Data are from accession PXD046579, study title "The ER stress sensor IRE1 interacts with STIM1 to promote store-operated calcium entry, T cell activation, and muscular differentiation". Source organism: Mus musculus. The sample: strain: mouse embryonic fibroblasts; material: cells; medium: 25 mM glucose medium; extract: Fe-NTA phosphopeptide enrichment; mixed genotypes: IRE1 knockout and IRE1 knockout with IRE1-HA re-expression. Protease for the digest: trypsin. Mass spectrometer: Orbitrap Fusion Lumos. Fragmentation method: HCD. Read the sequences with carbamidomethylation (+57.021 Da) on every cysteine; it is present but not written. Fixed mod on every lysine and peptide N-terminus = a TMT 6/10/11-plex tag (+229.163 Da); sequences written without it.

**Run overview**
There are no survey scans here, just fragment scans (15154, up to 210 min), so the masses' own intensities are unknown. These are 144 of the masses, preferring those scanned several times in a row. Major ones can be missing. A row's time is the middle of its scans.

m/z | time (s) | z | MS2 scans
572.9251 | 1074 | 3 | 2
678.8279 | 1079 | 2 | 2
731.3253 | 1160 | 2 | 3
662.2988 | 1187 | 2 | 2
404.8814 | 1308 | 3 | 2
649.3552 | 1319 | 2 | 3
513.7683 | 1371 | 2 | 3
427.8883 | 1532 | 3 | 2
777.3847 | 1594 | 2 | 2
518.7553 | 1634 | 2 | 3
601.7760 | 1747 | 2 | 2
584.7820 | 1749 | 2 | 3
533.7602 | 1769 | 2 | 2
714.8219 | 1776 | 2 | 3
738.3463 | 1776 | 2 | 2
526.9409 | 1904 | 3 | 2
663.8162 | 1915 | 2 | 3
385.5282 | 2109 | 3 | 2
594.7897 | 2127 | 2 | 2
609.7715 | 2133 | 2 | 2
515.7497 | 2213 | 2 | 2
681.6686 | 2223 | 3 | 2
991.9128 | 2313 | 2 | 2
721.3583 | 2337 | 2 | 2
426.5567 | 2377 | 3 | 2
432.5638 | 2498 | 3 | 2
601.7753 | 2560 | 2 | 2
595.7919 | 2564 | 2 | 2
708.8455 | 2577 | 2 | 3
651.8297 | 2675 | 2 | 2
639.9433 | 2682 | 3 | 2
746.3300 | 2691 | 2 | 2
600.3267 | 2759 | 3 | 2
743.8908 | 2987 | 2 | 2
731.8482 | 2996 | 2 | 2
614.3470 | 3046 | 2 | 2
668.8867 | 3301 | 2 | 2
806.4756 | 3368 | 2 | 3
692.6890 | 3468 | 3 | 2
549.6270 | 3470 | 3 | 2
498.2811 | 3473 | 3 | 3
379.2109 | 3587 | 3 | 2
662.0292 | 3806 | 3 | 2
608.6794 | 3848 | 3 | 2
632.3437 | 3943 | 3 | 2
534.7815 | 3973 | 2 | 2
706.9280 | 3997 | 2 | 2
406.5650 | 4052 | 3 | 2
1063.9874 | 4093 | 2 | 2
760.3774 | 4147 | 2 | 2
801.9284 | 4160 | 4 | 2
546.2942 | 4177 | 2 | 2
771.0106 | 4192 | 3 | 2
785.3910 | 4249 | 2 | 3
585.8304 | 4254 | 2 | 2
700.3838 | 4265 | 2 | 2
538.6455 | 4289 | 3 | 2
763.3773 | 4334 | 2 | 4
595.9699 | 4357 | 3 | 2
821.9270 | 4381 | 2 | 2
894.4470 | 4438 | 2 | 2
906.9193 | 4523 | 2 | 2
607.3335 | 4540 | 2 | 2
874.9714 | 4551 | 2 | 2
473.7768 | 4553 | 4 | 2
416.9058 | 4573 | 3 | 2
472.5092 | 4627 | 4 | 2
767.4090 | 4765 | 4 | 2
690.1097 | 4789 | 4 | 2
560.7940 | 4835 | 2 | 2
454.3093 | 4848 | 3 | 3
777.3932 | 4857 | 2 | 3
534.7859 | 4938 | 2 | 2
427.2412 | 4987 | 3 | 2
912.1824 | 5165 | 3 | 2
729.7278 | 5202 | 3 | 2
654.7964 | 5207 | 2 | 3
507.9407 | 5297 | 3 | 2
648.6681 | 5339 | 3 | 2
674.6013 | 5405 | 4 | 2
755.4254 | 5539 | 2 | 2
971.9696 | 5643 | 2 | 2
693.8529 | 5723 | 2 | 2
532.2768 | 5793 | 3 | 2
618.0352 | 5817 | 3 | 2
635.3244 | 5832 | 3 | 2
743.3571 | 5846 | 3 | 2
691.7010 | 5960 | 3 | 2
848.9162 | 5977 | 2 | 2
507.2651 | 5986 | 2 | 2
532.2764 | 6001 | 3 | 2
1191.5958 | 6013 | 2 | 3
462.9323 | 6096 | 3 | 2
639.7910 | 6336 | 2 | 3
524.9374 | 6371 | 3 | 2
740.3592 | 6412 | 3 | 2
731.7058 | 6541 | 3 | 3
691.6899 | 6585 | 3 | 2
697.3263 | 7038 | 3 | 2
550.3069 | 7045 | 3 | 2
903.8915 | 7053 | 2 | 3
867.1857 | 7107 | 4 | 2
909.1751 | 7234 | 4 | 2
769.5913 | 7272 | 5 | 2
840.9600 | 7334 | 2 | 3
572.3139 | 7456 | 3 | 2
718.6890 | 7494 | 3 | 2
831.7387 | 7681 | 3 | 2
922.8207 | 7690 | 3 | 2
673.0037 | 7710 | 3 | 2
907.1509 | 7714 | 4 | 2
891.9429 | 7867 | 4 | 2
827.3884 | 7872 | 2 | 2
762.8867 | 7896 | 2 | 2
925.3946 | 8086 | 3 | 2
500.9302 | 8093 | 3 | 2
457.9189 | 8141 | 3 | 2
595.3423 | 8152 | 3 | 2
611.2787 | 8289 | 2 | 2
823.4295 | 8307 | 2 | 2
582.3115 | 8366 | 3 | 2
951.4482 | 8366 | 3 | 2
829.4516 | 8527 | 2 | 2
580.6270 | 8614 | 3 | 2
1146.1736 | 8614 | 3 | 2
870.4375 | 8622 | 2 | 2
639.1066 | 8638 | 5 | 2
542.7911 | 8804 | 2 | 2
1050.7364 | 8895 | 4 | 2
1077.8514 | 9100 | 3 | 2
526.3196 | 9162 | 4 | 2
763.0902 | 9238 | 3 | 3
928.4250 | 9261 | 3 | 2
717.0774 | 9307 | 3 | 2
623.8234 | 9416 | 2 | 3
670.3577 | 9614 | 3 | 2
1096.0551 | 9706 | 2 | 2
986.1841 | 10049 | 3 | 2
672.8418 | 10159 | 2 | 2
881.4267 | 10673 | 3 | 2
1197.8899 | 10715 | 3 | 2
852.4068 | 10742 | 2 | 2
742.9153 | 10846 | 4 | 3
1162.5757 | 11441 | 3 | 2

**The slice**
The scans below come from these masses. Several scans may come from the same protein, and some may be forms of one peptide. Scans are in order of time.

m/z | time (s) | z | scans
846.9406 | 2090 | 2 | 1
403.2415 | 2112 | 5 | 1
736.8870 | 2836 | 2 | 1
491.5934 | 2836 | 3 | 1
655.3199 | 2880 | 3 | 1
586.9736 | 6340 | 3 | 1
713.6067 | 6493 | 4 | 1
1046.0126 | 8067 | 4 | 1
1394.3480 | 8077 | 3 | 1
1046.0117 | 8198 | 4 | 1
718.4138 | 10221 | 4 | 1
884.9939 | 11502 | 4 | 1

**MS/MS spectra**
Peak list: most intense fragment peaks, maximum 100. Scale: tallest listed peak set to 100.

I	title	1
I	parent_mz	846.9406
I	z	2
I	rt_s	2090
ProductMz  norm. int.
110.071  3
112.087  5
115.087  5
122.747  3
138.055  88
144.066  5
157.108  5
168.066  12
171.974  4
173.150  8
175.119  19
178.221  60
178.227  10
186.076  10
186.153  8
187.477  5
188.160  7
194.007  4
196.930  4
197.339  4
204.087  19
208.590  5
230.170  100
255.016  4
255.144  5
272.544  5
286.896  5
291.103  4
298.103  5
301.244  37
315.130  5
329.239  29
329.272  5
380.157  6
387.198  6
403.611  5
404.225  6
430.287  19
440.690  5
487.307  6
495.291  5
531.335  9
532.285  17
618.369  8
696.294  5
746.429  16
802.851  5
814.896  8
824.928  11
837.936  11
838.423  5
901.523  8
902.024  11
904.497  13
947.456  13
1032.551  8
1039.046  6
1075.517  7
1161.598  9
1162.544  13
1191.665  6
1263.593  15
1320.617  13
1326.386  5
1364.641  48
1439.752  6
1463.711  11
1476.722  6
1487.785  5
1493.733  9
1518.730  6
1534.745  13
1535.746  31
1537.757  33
Putative IDs:
1. VTTSQTGQEQGTAR | almost certain
From: Zinc finger protein 106 (Znf106, O88466)
Labelled peaks: 175.119 [y1]; 404.225 [y4]; 532.285 [y5]; 947.456 [y9]; 1075.517 [y10]; 1162.544 [y11]; 1263.593 [y12]; 1364.641 [y13]; 329.239 [b1]; 430.287 [b2]; 531.335 [b3]; 618.369 [b4]; 746.429 [b5]; 904.497 [b7]; 1032.551 [b8]; 1161.598 [b9]; 157.108 [y1-H2O]; 387.198 [y4-NH3]; 301.244 [a1]; 837.936 [prec-H2O²⁺]; 838.423 [prec-NH3²⁺]; 315.130 [internal GQE]; 112.087 [immonium R-NH3]; 230.170 [cleaved tag]

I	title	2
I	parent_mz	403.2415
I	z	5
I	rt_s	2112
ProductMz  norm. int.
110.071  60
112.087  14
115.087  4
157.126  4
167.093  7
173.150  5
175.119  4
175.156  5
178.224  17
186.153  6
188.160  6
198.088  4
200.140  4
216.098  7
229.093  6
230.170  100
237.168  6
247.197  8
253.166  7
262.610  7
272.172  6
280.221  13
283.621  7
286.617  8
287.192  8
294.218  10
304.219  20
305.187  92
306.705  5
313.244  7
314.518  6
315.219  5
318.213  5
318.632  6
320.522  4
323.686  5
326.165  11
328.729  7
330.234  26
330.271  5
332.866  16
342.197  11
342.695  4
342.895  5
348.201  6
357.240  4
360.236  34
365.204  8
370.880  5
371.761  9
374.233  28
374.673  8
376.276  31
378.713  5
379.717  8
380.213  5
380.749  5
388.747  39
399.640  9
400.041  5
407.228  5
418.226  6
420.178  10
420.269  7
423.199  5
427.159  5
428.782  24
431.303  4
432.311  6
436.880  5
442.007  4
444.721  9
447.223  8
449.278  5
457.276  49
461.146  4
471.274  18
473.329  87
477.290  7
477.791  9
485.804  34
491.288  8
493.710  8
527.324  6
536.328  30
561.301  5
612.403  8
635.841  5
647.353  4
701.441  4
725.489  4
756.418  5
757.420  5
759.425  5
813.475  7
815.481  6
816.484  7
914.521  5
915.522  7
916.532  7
Putative IDs:
1. KCGHTNNLRPK | almost certain
From: Ubiquitin-ribosomal protein eL40 fusion protein (Uba52, P62984)
Labelled peaks: 376.276 [y1]; 473.329 [y2]; 237.168 [y2²⁺]; 315.219 [y3²⁺]; 371.761 [y4²⁺]; 428.782 [y5²⁺]; 485.804 [y6²⁺]; 536.328 [y7²⁺]; 294.218 [b1²⁺]; 374.233 [b2²⁺]; 471.274 [b4²⁺]; 314.518 [b4³⁺]; 348.201 [b5³⁺]; 635.841 [b7²⁺]; 612.403 [y3-NH3]; 306.705 [y3-NH3²⁺]; 725.489 [y4-NH3]; 420.269 [y5-NH3²⁺]; 477.290 [y6-NH3²⁺]; 527.324 [y7-H2O²⁺]; 399.640 [prec-H2O⁵⁺]; 110.071 [immonium H]; 112.087 [immonium R-NH3]; 230.170 [cleaved tag]; 477.791 [y6-NH3²⁺ isotope]

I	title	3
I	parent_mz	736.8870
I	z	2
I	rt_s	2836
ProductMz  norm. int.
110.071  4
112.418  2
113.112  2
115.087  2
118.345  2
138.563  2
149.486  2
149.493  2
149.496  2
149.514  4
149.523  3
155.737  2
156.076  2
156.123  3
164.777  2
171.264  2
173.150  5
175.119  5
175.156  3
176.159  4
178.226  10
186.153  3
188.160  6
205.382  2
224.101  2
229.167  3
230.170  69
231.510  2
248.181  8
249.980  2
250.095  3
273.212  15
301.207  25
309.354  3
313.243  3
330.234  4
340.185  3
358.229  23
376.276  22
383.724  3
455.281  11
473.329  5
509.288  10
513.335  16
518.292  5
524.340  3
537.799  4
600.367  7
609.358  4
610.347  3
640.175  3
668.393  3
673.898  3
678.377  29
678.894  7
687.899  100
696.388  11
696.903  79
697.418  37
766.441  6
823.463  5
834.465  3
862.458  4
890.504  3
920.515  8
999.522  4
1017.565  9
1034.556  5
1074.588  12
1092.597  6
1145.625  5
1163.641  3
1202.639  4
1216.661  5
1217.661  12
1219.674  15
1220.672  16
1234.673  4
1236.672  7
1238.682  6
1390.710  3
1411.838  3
Putative IDs:
1. AGPPGS(ph)PSHK | almost certain
From: Zinc finger protein 106 (Znf106, O88466)
Labelled peaks: 376.276 [y1]; 513.335 [y2]; 600.367 [y3]; 697.418 [y4]; 301.207 [b1]; 358.229 [b2]; 455.281 [b3]; 609.358 [b5]; 766.441 [y5-H3PO4]; 383.724 [y5-H3PO4²⁺]; 823.463 [y6-H3PO4]; 920.515 [y7-H3PO4]; 1017.565 [y8-H3PO4]; 509.288 [y8-H3PO4²⁺]; 1074.588 [y9-H3PO4]; 537.799 [y9-H3PO4²⁺]; 678.377 [b6-H3PO4]; 862.458 [b8-H3PO4]; 999.522 [b9-H3PO4]; 273.212 [a1]; 330.234 [a2]; 687.899 [prec-H3PO4²⁺]; 110.071 [immonium H]; 230.170 [cleaved tag]

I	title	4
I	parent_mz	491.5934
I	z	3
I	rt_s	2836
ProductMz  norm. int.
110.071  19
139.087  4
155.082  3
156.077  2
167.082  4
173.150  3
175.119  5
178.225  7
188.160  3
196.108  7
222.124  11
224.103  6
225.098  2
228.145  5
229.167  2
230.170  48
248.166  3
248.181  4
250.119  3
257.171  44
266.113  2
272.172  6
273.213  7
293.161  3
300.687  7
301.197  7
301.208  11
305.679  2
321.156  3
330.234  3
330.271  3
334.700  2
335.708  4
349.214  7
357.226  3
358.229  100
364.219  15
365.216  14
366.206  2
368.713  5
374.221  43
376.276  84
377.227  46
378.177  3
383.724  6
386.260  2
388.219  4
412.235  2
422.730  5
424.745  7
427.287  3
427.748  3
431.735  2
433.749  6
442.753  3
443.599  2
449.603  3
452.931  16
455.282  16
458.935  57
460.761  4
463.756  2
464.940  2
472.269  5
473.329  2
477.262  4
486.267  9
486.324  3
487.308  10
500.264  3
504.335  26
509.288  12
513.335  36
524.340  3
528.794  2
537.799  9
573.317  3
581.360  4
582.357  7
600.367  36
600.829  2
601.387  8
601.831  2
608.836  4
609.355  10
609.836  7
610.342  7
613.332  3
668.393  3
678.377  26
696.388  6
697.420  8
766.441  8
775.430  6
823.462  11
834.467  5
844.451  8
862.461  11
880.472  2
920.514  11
The same neutral mass as scan 3, at another charge and at about the same time. Shared peaks include that scan's b1, b2, b3, b5, y1, y2, y3 and y4.
Putative IDs:
1. AGPPGS(ph)PSHK | almost certain
From: Zinc finger protein 106 (Znf106, O88466)
Labelled peaks: 376.276 [y1]; 513.335 [y2]; 257.171 [y2²⁺]; 600.367 [y3]; 300.687 [y3²⁺]; 697.420 [y4]; 349.214 [y4²⁺]; 301.208 [b1]; 358.229 [b2]; 455.282 [b3]; 609.355 [b5]; 582.357 [y3-H2O]; 766.441 [y5-H3PO4]; 383.724 [y5-H3PO4²⁺]; 823.462 [y6-H3PO4]; 412.235 [y6-H3PO4²⁺]; 920.514 [y7-H3PO4]; 460.761 [y7-H3PO4²⁺]; 509.288 [y8-H3PO4²⁺]; 537.799 [y9-H3PO4²⁺]; 678.377 [b6-H3PO4]; 775.430 [b7-H3PO4]; 862.461 [b8-H3PO4]; 500.264 [b9-H3PO4²⁺]; 273.213 [a1]; 330.234 [a2]; 427.287 [a3]; 581.360 [a5]; 458.935 [prec-H3PO4³⁺]; 155.082 [internal GP]; 225.098 [internal SH]; 110.071 [immonium H]; 230.170 [cleaved tag]

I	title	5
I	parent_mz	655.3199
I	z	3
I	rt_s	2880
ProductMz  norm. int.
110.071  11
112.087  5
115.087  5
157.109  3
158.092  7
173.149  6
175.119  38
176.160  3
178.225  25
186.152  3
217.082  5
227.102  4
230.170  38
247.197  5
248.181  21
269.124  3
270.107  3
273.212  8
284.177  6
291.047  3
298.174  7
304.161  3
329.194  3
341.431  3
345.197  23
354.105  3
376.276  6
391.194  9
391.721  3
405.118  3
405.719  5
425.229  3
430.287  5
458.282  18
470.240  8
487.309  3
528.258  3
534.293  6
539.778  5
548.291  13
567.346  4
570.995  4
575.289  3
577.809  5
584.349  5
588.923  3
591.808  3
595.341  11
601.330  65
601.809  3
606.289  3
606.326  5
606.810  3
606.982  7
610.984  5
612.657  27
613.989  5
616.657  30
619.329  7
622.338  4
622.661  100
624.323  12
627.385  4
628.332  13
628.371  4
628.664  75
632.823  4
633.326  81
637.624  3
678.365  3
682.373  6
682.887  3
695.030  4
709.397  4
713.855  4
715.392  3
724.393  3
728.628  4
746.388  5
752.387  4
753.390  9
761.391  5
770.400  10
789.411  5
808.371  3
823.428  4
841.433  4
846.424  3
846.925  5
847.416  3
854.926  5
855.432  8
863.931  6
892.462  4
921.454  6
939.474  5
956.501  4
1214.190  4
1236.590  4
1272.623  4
Putative IDs:
1. DLHSQERST(ph)PLSER | almost certain
From: Zinc finger protein 106 (Znf106, O88466)
Labelled peaks: 175.119 [y1]; 304.161 [y2]; 391.194 [y3]; 601.330 [y5]; 345.197 [b1]; 458.282 [b2]; 595.341 [b3]; 298.174 [b3²⁺]; 682.373 [b4]; 405.719 [b5²⁺]; 939.474 [b6]; 470.240 [b6²⁺]; 548.291 [b7²⁺]; 591.808 [b8²⁺]; 157.109 [y1-H2O]; 158.092 [y1-NH3]; 761.391 [y13-H3PO4²⁺]; 539.778 [b7-NH3²⁺]; 633.326 [b9-H3PO4²⁺]; 846.424 [b13-H3PO4²⁺]; 430.287 [a2]; 567.346 [a3]; 622.661 [prec-H3PO4³⁺]; 217.082 [internal SE]; 110.071 [immonium H]; 112.087 [immonium R-NH3]; 230.170 [cleaved tag]; 846.925 [b13-H3PO4²⁺ isotope]

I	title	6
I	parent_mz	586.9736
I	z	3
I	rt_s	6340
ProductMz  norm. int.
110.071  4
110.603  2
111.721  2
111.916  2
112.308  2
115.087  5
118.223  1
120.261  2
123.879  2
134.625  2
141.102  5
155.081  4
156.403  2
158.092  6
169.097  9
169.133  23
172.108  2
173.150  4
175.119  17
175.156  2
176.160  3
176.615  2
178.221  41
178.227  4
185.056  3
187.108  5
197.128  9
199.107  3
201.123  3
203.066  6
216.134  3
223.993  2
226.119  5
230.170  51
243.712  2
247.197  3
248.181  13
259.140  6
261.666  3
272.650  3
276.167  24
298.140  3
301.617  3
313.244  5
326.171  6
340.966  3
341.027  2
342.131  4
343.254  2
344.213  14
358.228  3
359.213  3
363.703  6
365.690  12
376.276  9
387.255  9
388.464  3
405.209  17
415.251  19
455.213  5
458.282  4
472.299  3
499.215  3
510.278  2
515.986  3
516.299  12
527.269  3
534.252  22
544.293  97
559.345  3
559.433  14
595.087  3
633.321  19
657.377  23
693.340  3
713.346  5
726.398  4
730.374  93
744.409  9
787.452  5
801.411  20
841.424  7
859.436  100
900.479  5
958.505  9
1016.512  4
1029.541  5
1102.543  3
Putative IDs:
1. NAEISDVAPVEETR | almost certain
From: Guanine nucleotide-binding protein-like 3 (Gnl3, Q8CI11)
Labelled peaks: 175.119 [y1]; 276.167 [y2]; 405.209 [y3]; 534.252 [y4]; 633.321 [y5]; 730.374 [y6]; 365.690 [y6²⁺]; 801.411 [y7]; 900.479 [y8]; 1102.543 [y10]; 344.213 [b1]; 415.251 [b2]; 544.293 [b3]; 657.377 [b4]; 744.409 [b5]; 859.436 [b6]; 958.505 [b7]; 1029.541 [b8]; 158.092 [y1-NH3]; 259.140 [y2-NH3]; 713.346 [y6-NH3]; 527.269 [b3-NH3]; 726.398 [b5-H2O]; 841.424 [b6-H2O]; 387.255 [a2]; 516.299 [a3]; 141.102 [internal AP-CO]; 169.097 [internal AP]; 169.133 [internal PV-CO]; 185.056 [internal SD-H2O]; 197.128 [internal PV]; 201.123 [internal IS]; 203.066 [internal SD]; 326.171 [internal PVE]; 455.213 [internal PVEE]; 230.170 [cleaved tag]

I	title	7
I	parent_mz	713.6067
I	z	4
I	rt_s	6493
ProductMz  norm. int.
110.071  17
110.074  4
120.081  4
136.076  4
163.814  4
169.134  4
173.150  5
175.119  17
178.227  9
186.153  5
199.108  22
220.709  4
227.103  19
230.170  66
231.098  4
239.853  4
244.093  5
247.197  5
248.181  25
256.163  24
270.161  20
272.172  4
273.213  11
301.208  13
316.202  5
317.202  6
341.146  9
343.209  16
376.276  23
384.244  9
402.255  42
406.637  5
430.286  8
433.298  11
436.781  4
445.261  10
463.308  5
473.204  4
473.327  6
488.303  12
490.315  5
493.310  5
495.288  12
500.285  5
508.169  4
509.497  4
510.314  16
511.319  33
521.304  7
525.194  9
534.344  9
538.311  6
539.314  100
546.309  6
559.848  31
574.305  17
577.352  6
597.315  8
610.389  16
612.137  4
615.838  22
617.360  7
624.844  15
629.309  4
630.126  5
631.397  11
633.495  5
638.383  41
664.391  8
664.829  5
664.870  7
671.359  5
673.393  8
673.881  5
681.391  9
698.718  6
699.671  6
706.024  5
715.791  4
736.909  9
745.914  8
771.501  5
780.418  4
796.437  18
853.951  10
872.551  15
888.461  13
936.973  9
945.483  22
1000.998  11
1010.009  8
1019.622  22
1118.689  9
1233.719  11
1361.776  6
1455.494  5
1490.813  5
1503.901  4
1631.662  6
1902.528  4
Putative IDs:
1. ATHVPENS(ph)DTEQDVFTAKPAR | almost certain
From: Zinc finger protein 106 (Znf106, O88466)
Labelled peaks: 175.119 [y1]; 343.209 [y3]; 771.501 [y5]; 872.551 [y6]; 436.781 [y6²⁺]; 1019.622 [y7]; 510.314 [y7²⁺]; 1118.689 [y8]; 559.848 [y8²⁺]; 1233.719 [y9]; 617.360 [y9²⁺]; 1361.776 [y10]; 681.391 [y10²⁺]; 1490.813 [y11]; 745.914 [y11²⁺]; 796.437 [y12²⁺]; 853.951 [y13²⁺]; 301.208 [b1]; 402.255 [b2]; 539.314 [b3]; 270.161 [b3²⁺]; 638.383 [b4]; 736.909 [y11-H2O²⁺]; 888.461 [y14-H3PO4²⁺]; 945.483 [y15-H3PO4²⁺]; 1010.009 [y16-H3PO4²⁺]; 384.244 [b2-H2O]; 521.304 [b3-H2O]; 273.213 [a1]; 511.319 [a3]; 610.389 [a4]; 199.108 [internal PE-CO]; 227.103 [internal PE]; 231.098 [internal TE]; 244.093 [internal EN]; 341.146 [internal PEN]; 110.071 [immonium H]; 120.081 [immonium F]; 230.170 [cleaved tag]

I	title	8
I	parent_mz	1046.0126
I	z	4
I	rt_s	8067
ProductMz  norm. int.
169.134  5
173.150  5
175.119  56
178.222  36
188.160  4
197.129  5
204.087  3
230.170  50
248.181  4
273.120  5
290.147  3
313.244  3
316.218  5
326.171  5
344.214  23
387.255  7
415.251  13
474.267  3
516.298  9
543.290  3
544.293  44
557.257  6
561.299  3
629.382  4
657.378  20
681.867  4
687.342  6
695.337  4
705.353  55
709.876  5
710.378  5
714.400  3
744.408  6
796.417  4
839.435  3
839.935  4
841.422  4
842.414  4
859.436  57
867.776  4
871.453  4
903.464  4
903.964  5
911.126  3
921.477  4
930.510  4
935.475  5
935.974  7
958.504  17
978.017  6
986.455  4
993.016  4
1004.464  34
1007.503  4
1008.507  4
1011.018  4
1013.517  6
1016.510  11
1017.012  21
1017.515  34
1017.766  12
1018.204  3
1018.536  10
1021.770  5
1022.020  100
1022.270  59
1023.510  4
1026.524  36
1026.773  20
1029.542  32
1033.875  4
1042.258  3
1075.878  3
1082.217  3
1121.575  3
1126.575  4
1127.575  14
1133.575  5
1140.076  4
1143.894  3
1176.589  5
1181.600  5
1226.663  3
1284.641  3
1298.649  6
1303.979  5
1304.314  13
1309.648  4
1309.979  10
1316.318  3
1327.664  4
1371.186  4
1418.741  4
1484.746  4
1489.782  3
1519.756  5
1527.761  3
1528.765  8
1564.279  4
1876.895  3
Compared with scan 6, this peptide measures about 2422.12 Da heavier. Shared peaks include that scan's b2, b3, b4, b5, b6, b7, b8 and y1.
Putative IDs:
1. NAEISDVAPVEETRELS(ph)PEQSTAGKPSDGSSALDR | almost certain
From: Guanine nucleotide-binding protein-like 3 (Gnl3, Q8CI11)
Labelled peaks: 175.119 [y1]; 290.147 [y2]; 474.267 [y4]; 561.299 [y5]; 705.353 [y7]; 1004.464 [y10]; 1418.741 [y12]; 709.876 [y12²⁺]; 1489.782 [y13]; 839.435 [y15²⁺]; 903.464 [y16²⁺]; 1016.510 [y18²⁺]; 344.214 [b1]; 415.251 [b2]; 544.293 [b3]; 657.378 [b4]; 744.408 [b5]; 859.436 [b6]; 958.504 [b7]; 1029.542 [b8]; 935.475 [b15²⁺]; 273.120 [y2-NH3]; 543.290 [y5-H2O]; 687.342 [y7-H2O]; 986.455 [y10-H2O]; 1007.503 [y18-H2O²⁺]; 1527.761 [y27-H3PO4²⁺]; 841.422 [b6-H2O]; 842.414 [b6-NH3]; 1026.524 [b17-H3PO4²⁺]; 316.218 [a1]; 387.255 [a2]; 516.298 [a3]; 629.382 [a4]; 930.510 [a7]; 169.134 [internal PV-CO]; 197.129 [internal PV]; 326.171 [internal PVE]; 230.170 [cleaved tag]; 710.378 [y12²⁺ isotope]; 839.935 [y15²⁺ isotope]; 903.964 [y16²⁺ isotope]; 935.974 [b15²⁺ isotope]; 1017.012 [y18²⁺ isotope]; 1017.515 [y18²⁺ 2nd isotope]

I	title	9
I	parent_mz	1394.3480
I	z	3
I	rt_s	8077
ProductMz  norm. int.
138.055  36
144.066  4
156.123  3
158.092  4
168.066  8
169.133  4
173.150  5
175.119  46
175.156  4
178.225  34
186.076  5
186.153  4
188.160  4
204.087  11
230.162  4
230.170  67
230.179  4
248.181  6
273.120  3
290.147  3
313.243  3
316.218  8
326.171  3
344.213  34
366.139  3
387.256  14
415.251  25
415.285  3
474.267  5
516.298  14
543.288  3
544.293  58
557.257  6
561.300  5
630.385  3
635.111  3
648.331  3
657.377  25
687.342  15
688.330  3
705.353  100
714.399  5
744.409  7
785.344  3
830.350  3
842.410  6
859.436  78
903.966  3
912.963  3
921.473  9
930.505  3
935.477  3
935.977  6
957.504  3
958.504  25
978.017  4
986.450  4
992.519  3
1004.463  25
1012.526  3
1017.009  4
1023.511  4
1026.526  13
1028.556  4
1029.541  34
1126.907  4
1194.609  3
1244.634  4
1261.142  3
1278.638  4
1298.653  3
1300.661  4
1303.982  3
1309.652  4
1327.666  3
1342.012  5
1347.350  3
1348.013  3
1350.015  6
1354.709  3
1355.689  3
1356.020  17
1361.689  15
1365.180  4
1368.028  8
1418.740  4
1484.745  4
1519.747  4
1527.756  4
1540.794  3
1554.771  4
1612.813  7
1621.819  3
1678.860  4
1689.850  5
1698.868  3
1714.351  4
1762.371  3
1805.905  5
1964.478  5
Same neutral mass as scan 8, at another charge and at about the same time. The peaks in common include that scan's b15²⁺, y1, y2, y4, y5, y7, y10 and y12.
Putative IDs:
1. NAEISDVAPVEETRELS(ph)PEQSTAGKPSDGSSALDR | highly likely
From: Guanine nucleotide-binding protein-like 3 (Gnl3, Q8CI11)
Labelled peaks: 175.119 [y1]; 290.147 [y2]; 474.267 [y4]; 561.300 [y5]; 648.331 [y6]; 705.353 [y7]; 1004.463 [y10]; 1418.740 [y12]; 1805.905 [y16]; 344.213 [b1]; 415.251 [b2]; 544.293 [b3]; 657.377 [b4]; 744.409 [b5]; 859.436 [b6]; 958.504 [b7]; 1029.541 [b8]; 1354.709 [b11]; 935.477 [b15²⁺]; 158.092 [y1-NH3]; 273.120 [y2-NH3]; 543.288 [y5-H2O]; 687.342 [y7-H2O]; 688.330 [y7-NH3]; 986.450 [y10-H2O]; 1300.661 [y23-H3PO4²⁺]; 1365.180 [y24-H3PO4²⁺]; 1527.756 [y27-H3PO4²⁺]; 1612.813 [y29-H3PO4²⁺]; 842.410 [b6-NH3]; 1026.526 [b17-H3PO4²⁺]; 1689.850 [b28-H3PO4²⁺]; 316.218 [a1]; 387.256 [a2]; 516.298 [a3]; 930.505 [a7]; 1361.689 [prec-H3PO4³⁺]; 326.171 [internal PVE]; 415.285 [internal GK]; 230.170 [cleaved tag]; 935.977 [b15²⁺ isotope]

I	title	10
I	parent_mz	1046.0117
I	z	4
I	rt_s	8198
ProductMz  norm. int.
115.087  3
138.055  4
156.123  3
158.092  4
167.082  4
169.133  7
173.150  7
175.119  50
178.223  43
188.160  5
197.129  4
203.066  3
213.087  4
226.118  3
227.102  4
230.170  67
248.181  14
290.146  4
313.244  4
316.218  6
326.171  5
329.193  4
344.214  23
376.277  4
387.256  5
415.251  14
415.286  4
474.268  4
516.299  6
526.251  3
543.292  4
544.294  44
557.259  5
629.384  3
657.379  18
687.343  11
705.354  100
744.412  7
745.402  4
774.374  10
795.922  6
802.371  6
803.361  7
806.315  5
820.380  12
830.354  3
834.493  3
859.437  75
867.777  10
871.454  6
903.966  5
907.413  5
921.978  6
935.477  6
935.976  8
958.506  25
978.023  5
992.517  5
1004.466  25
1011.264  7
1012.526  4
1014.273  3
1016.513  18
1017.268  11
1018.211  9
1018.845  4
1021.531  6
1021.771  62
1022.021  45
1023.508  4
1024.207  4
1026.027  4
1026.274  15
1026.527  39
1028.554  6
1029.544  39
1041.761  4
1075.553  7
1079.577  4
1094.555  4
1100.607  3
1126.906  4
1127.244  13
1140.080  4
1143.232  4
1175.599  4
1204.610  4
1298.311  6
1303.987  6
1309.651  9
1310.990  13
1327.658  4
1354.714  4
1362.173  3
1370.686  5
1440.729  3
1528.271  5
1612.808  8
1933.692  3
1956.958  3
The same precursor as scan 8, but 2 min later. The peaks in common include scan 8's b8, b15²⁺, y1, y2, y4, y7, y10 and y18²⁺.
Putative IDs:
1. NAEISDVAPVEETRELS(ph)PEQSTAGKPSDGSSALDR | highly likely
From: Guanine nucleotide-binding protein-like 3 (Gnl3, Q8CI11)
Labelled peaks: 175.119 [y1]; 290.146 [y2]; 474.268 [y4]; 705.354 [y7]; 820.380 [y8]; 907.413 [y9]; 1004.466 [y10]; 745.402 [y13²⁺]; 795.922 [y14²⁺]; 1016.513 [y18²⁺]; 344.214 [b1]; 415.251 [b2]; 544.294 [b3]; 657.379 [b4]; 744.412 [b5]; 859.437 [b6]; 958.506 [b7]; 1029.544 [b8]; 1354.714 [b11]; 935.477 [b15²⁺]; 158.092 [y1-NH3]; 543.292 [y5-H2O]; 687.343 [y7-H2O]; 802.371 [y8-H2O]; 803.361 [y8-NH3]; 1612.808 [y29-H3PO4²⁺]; 1012.526 [b8-NH3]; 1026.527 [b17-H3PO4²⁺]; 316.218 [a1]; 387.256 [a2]; 516.299 [a3]; 629.384 [a4]; 1041.761 [prec-NH3⁴⁺]; 169.133 [internal PV-CO]; 197.129 [internal PV]; 203.066 [internal SD]; 227.102 [internal PE]; 326.171 [internal PVE]; 415.286 [internal GK]; 230.170 [cleaved tag]; 935.976 [b15²⁺ isotope]

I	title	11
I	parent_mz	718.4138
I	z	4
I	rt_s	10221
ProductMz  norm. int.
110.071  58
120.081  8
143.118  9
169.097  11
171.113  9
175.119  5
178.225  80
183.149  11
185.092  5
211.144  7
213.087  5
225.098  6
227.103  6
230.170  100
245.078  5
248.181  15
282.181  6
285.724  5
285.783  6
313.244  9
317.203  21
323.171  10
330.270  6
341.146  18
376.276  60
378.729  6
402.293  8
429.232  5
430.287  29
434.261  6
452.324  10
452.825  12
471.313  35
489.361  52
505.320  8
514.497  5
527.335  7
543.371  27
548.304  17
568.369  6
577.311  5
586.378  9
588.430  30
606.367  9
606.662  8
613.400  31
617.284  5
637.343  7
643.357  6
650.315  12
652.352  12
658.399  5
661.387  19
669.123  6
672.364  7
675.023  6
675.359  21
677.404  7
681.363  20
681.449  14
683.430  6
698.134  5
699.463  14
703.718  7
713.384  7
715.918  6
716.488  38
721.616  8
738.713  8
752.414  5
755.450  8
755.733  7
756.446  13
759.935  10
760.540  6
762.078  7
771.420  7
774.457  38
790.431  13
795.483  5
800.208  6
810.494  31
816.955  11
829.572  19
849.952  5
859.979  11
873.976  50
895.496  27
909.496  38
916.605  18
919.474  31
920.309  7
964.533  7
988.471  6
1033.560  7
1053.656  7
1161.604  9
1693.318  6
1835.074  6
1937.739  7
Putative IDs:
1. GFNLEELEKNNAHSIQVLK | almost certain
From: Guanine nucleotide-binding protein-like 3 (Gnl3, Q8CI11)
Labelled peaks: 376.276 [y1]; 489.361 [y2]; 588.430 [y3]; 716.488 [y4]; 829.572 [y5]; 916.605 [y6]; 1053.656 [y7]; 527.335 [y7²⁺]; 434.261 [b2]; 548.304 [b3]; 661.387 [b4]; 790.431 [b5]; 919.474 [b6]; 1161.604 [b8]; 759.935 [b9²⁺]; 816.955 [b10²⁺]; 873.976 [b11²⁺]; 909.496 [b12²⁺]; 652.352 [b13³⁺]; 681.363 [b14³⁺]; 699.463 [y4-NH3]; 110.071 [immonium H]; 120.081 [immonium F]; 230.170 [cleaved tag]

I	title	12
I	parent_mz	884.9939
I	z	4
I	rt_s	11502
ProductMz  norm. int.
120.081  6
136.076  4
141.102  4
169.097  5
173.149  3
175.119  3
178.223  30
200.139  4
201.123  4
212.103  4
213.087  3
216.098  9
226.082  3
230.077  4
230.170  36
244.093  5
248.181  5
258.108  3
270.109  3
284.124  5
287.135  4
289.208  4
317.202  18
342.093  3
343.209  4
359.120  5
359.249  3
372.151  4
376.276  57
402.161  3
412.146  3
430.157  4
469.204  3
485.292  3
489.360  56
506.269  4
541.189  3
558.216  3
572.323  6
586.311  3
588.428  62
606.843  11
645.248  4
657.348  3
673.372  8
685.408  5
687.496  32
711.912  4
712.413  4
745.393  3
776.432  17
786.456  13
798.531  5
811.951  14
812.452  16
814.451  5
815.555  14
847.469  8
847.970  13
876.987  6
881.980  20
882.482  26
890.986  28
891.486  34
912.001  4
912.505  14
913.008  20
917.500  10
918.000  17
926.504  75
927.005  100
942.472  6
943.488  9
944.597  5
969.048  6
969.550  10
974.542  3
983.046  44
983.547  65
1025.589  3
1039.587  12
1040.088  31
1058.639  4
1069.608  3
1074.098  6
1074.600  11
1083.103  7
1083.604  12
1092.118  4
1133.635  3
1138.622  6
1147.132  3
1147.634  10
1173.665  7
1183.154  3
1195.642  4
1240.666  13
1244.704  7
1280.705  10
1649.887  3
Putative IDs:
1. SPASIEELRPLEAASAILSQADNEQVVLK | almost certain
From: Guanine nucleotide-binding protein-like 3 (Gnl3, Q8CI11)
Labelled peaks: 376.276 [y1]; 489.360 [y2]; 588.428 [y3]; 687.496 [y4]; 815.555 [y5]; 944.597 [y6]; 1058.639 [y7]; 1173.665 [y8]; 1244.704 [y9]; 317.202 [b1]; 485.292 [b3]; 572.323 [b4]; 685.408 [b5]; 814.451 [b6]; 943.488 [b7]; 606.843 [b9²⁺]; 711.912 [b11²⁺]; 776.432 [b12²⁺]; 811.951 [b13²⁺]; 847.469 [b14²⁺]; 890.986 [b15²⁺]; 926.504 [b16²⁺]; 983.046 [b17²⁺]; 1039.587 [b18²⁺]; 1083.103 [b19²⁺]; 1147.132 [b20²⁺]; 359.249 [y1-NH3]; 798.531 [y5-NH3]; 1195.642 [b9-NH3]; 881.980 [b15-H2O²⁺]; 917.500 [b16-H2O²⁺]; 974.542 [b17-NH3²⁺]; 1074.098 [b19-H2O²⁺]; 1074.600 [b19-NH3²⁺]; 1138.622 [b20-NH3²⁺]; 289.208 [a1]; 786.456 [a6]; 141.102 [internal PA-CO]; 169.097 [internal PA]; 201.123 [internal SI]; 216.098 [internal SQ]; 226.082 [internal NE-H2O]; 230.077 [internal DN]; 244.093 [internal NE]; 258.108 [internal EQ]; 287.135 [internal SQA]; 359.120 [internal DNE]; 372.151 [internal NEQ]; 402.161 [internal SQAD]; 430.157 [internal ADNE]; 230.170 [cleaved tag]; 712.413 [b11²⁺ isotope]; 812.452 [b13²⁺ isotope]; 847.970 [b14²⁺ isotope]; 882.482 [b15-H2O²⁺ isotope]; 891.486 [b15²⁺ isotope]; 918.000 [b16-H2O²⁺ isotope]; 927.005 [b16²⁺ isotope]; 983.547 [b17²⁺ isotope]; 1083.604 [b19²⁺ isotope]

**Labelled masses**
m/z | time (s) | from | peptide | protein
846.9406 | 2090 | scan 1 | VTTSQTGQEQGTAR | Znf106
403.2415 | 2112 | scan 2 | KCGHTNNLRPK | Uba52
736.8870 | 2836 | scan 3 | AGPPGS(ph)PSHK | Znf106
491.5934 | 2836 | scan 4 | AGPPGS(ph)PSHK | Znf106
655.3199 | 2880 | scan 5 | DLHSQERST(ph)PLSER | Znf106
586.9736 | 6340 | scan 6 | NAEISDVAPVEETR | Gnl3
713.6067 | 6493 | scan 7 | ATHVPENS(ph)DTEQDVFTAKPAR | Znf106
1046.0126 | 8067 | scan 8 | NAEISDVAPVEETRELS(ph)PEQSTAGKPSDGSSALDR | Gnl3
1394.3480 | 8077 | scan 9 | NAEISDVAPVEETRELS(ph)PEQSTAGKPSDGSSALDR | Gnl3
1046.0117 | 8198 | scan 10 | NAEISDVAPVEETRELS(ph)PEQSTAGKPSDGSSALDR | Gnl3
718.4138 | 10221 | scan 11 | GFNLEELEKNNAHSIQVLK | Gnl3
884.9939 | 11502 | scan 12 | SPASIEELRPLEAASAILSQADNEQVVLK | Gnl3

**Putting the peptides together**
- Scans 1, 3, 4, 5 and 7: 4 peptides of Zinc finger protein 106 (Znf106, O88466). These scans cover residues 426-435, 970-983, 1374-1394 and 1407-1420 of its 1888 residues.
- Scans 6, 8, 9, 10, 11 and 12: 4 peptides of Guanine nucleotide-binding protein-like 3 (Gnl3, Q8CI11). These scans cover residues 319-347, 421-439 and 489-523 of its 538 residues.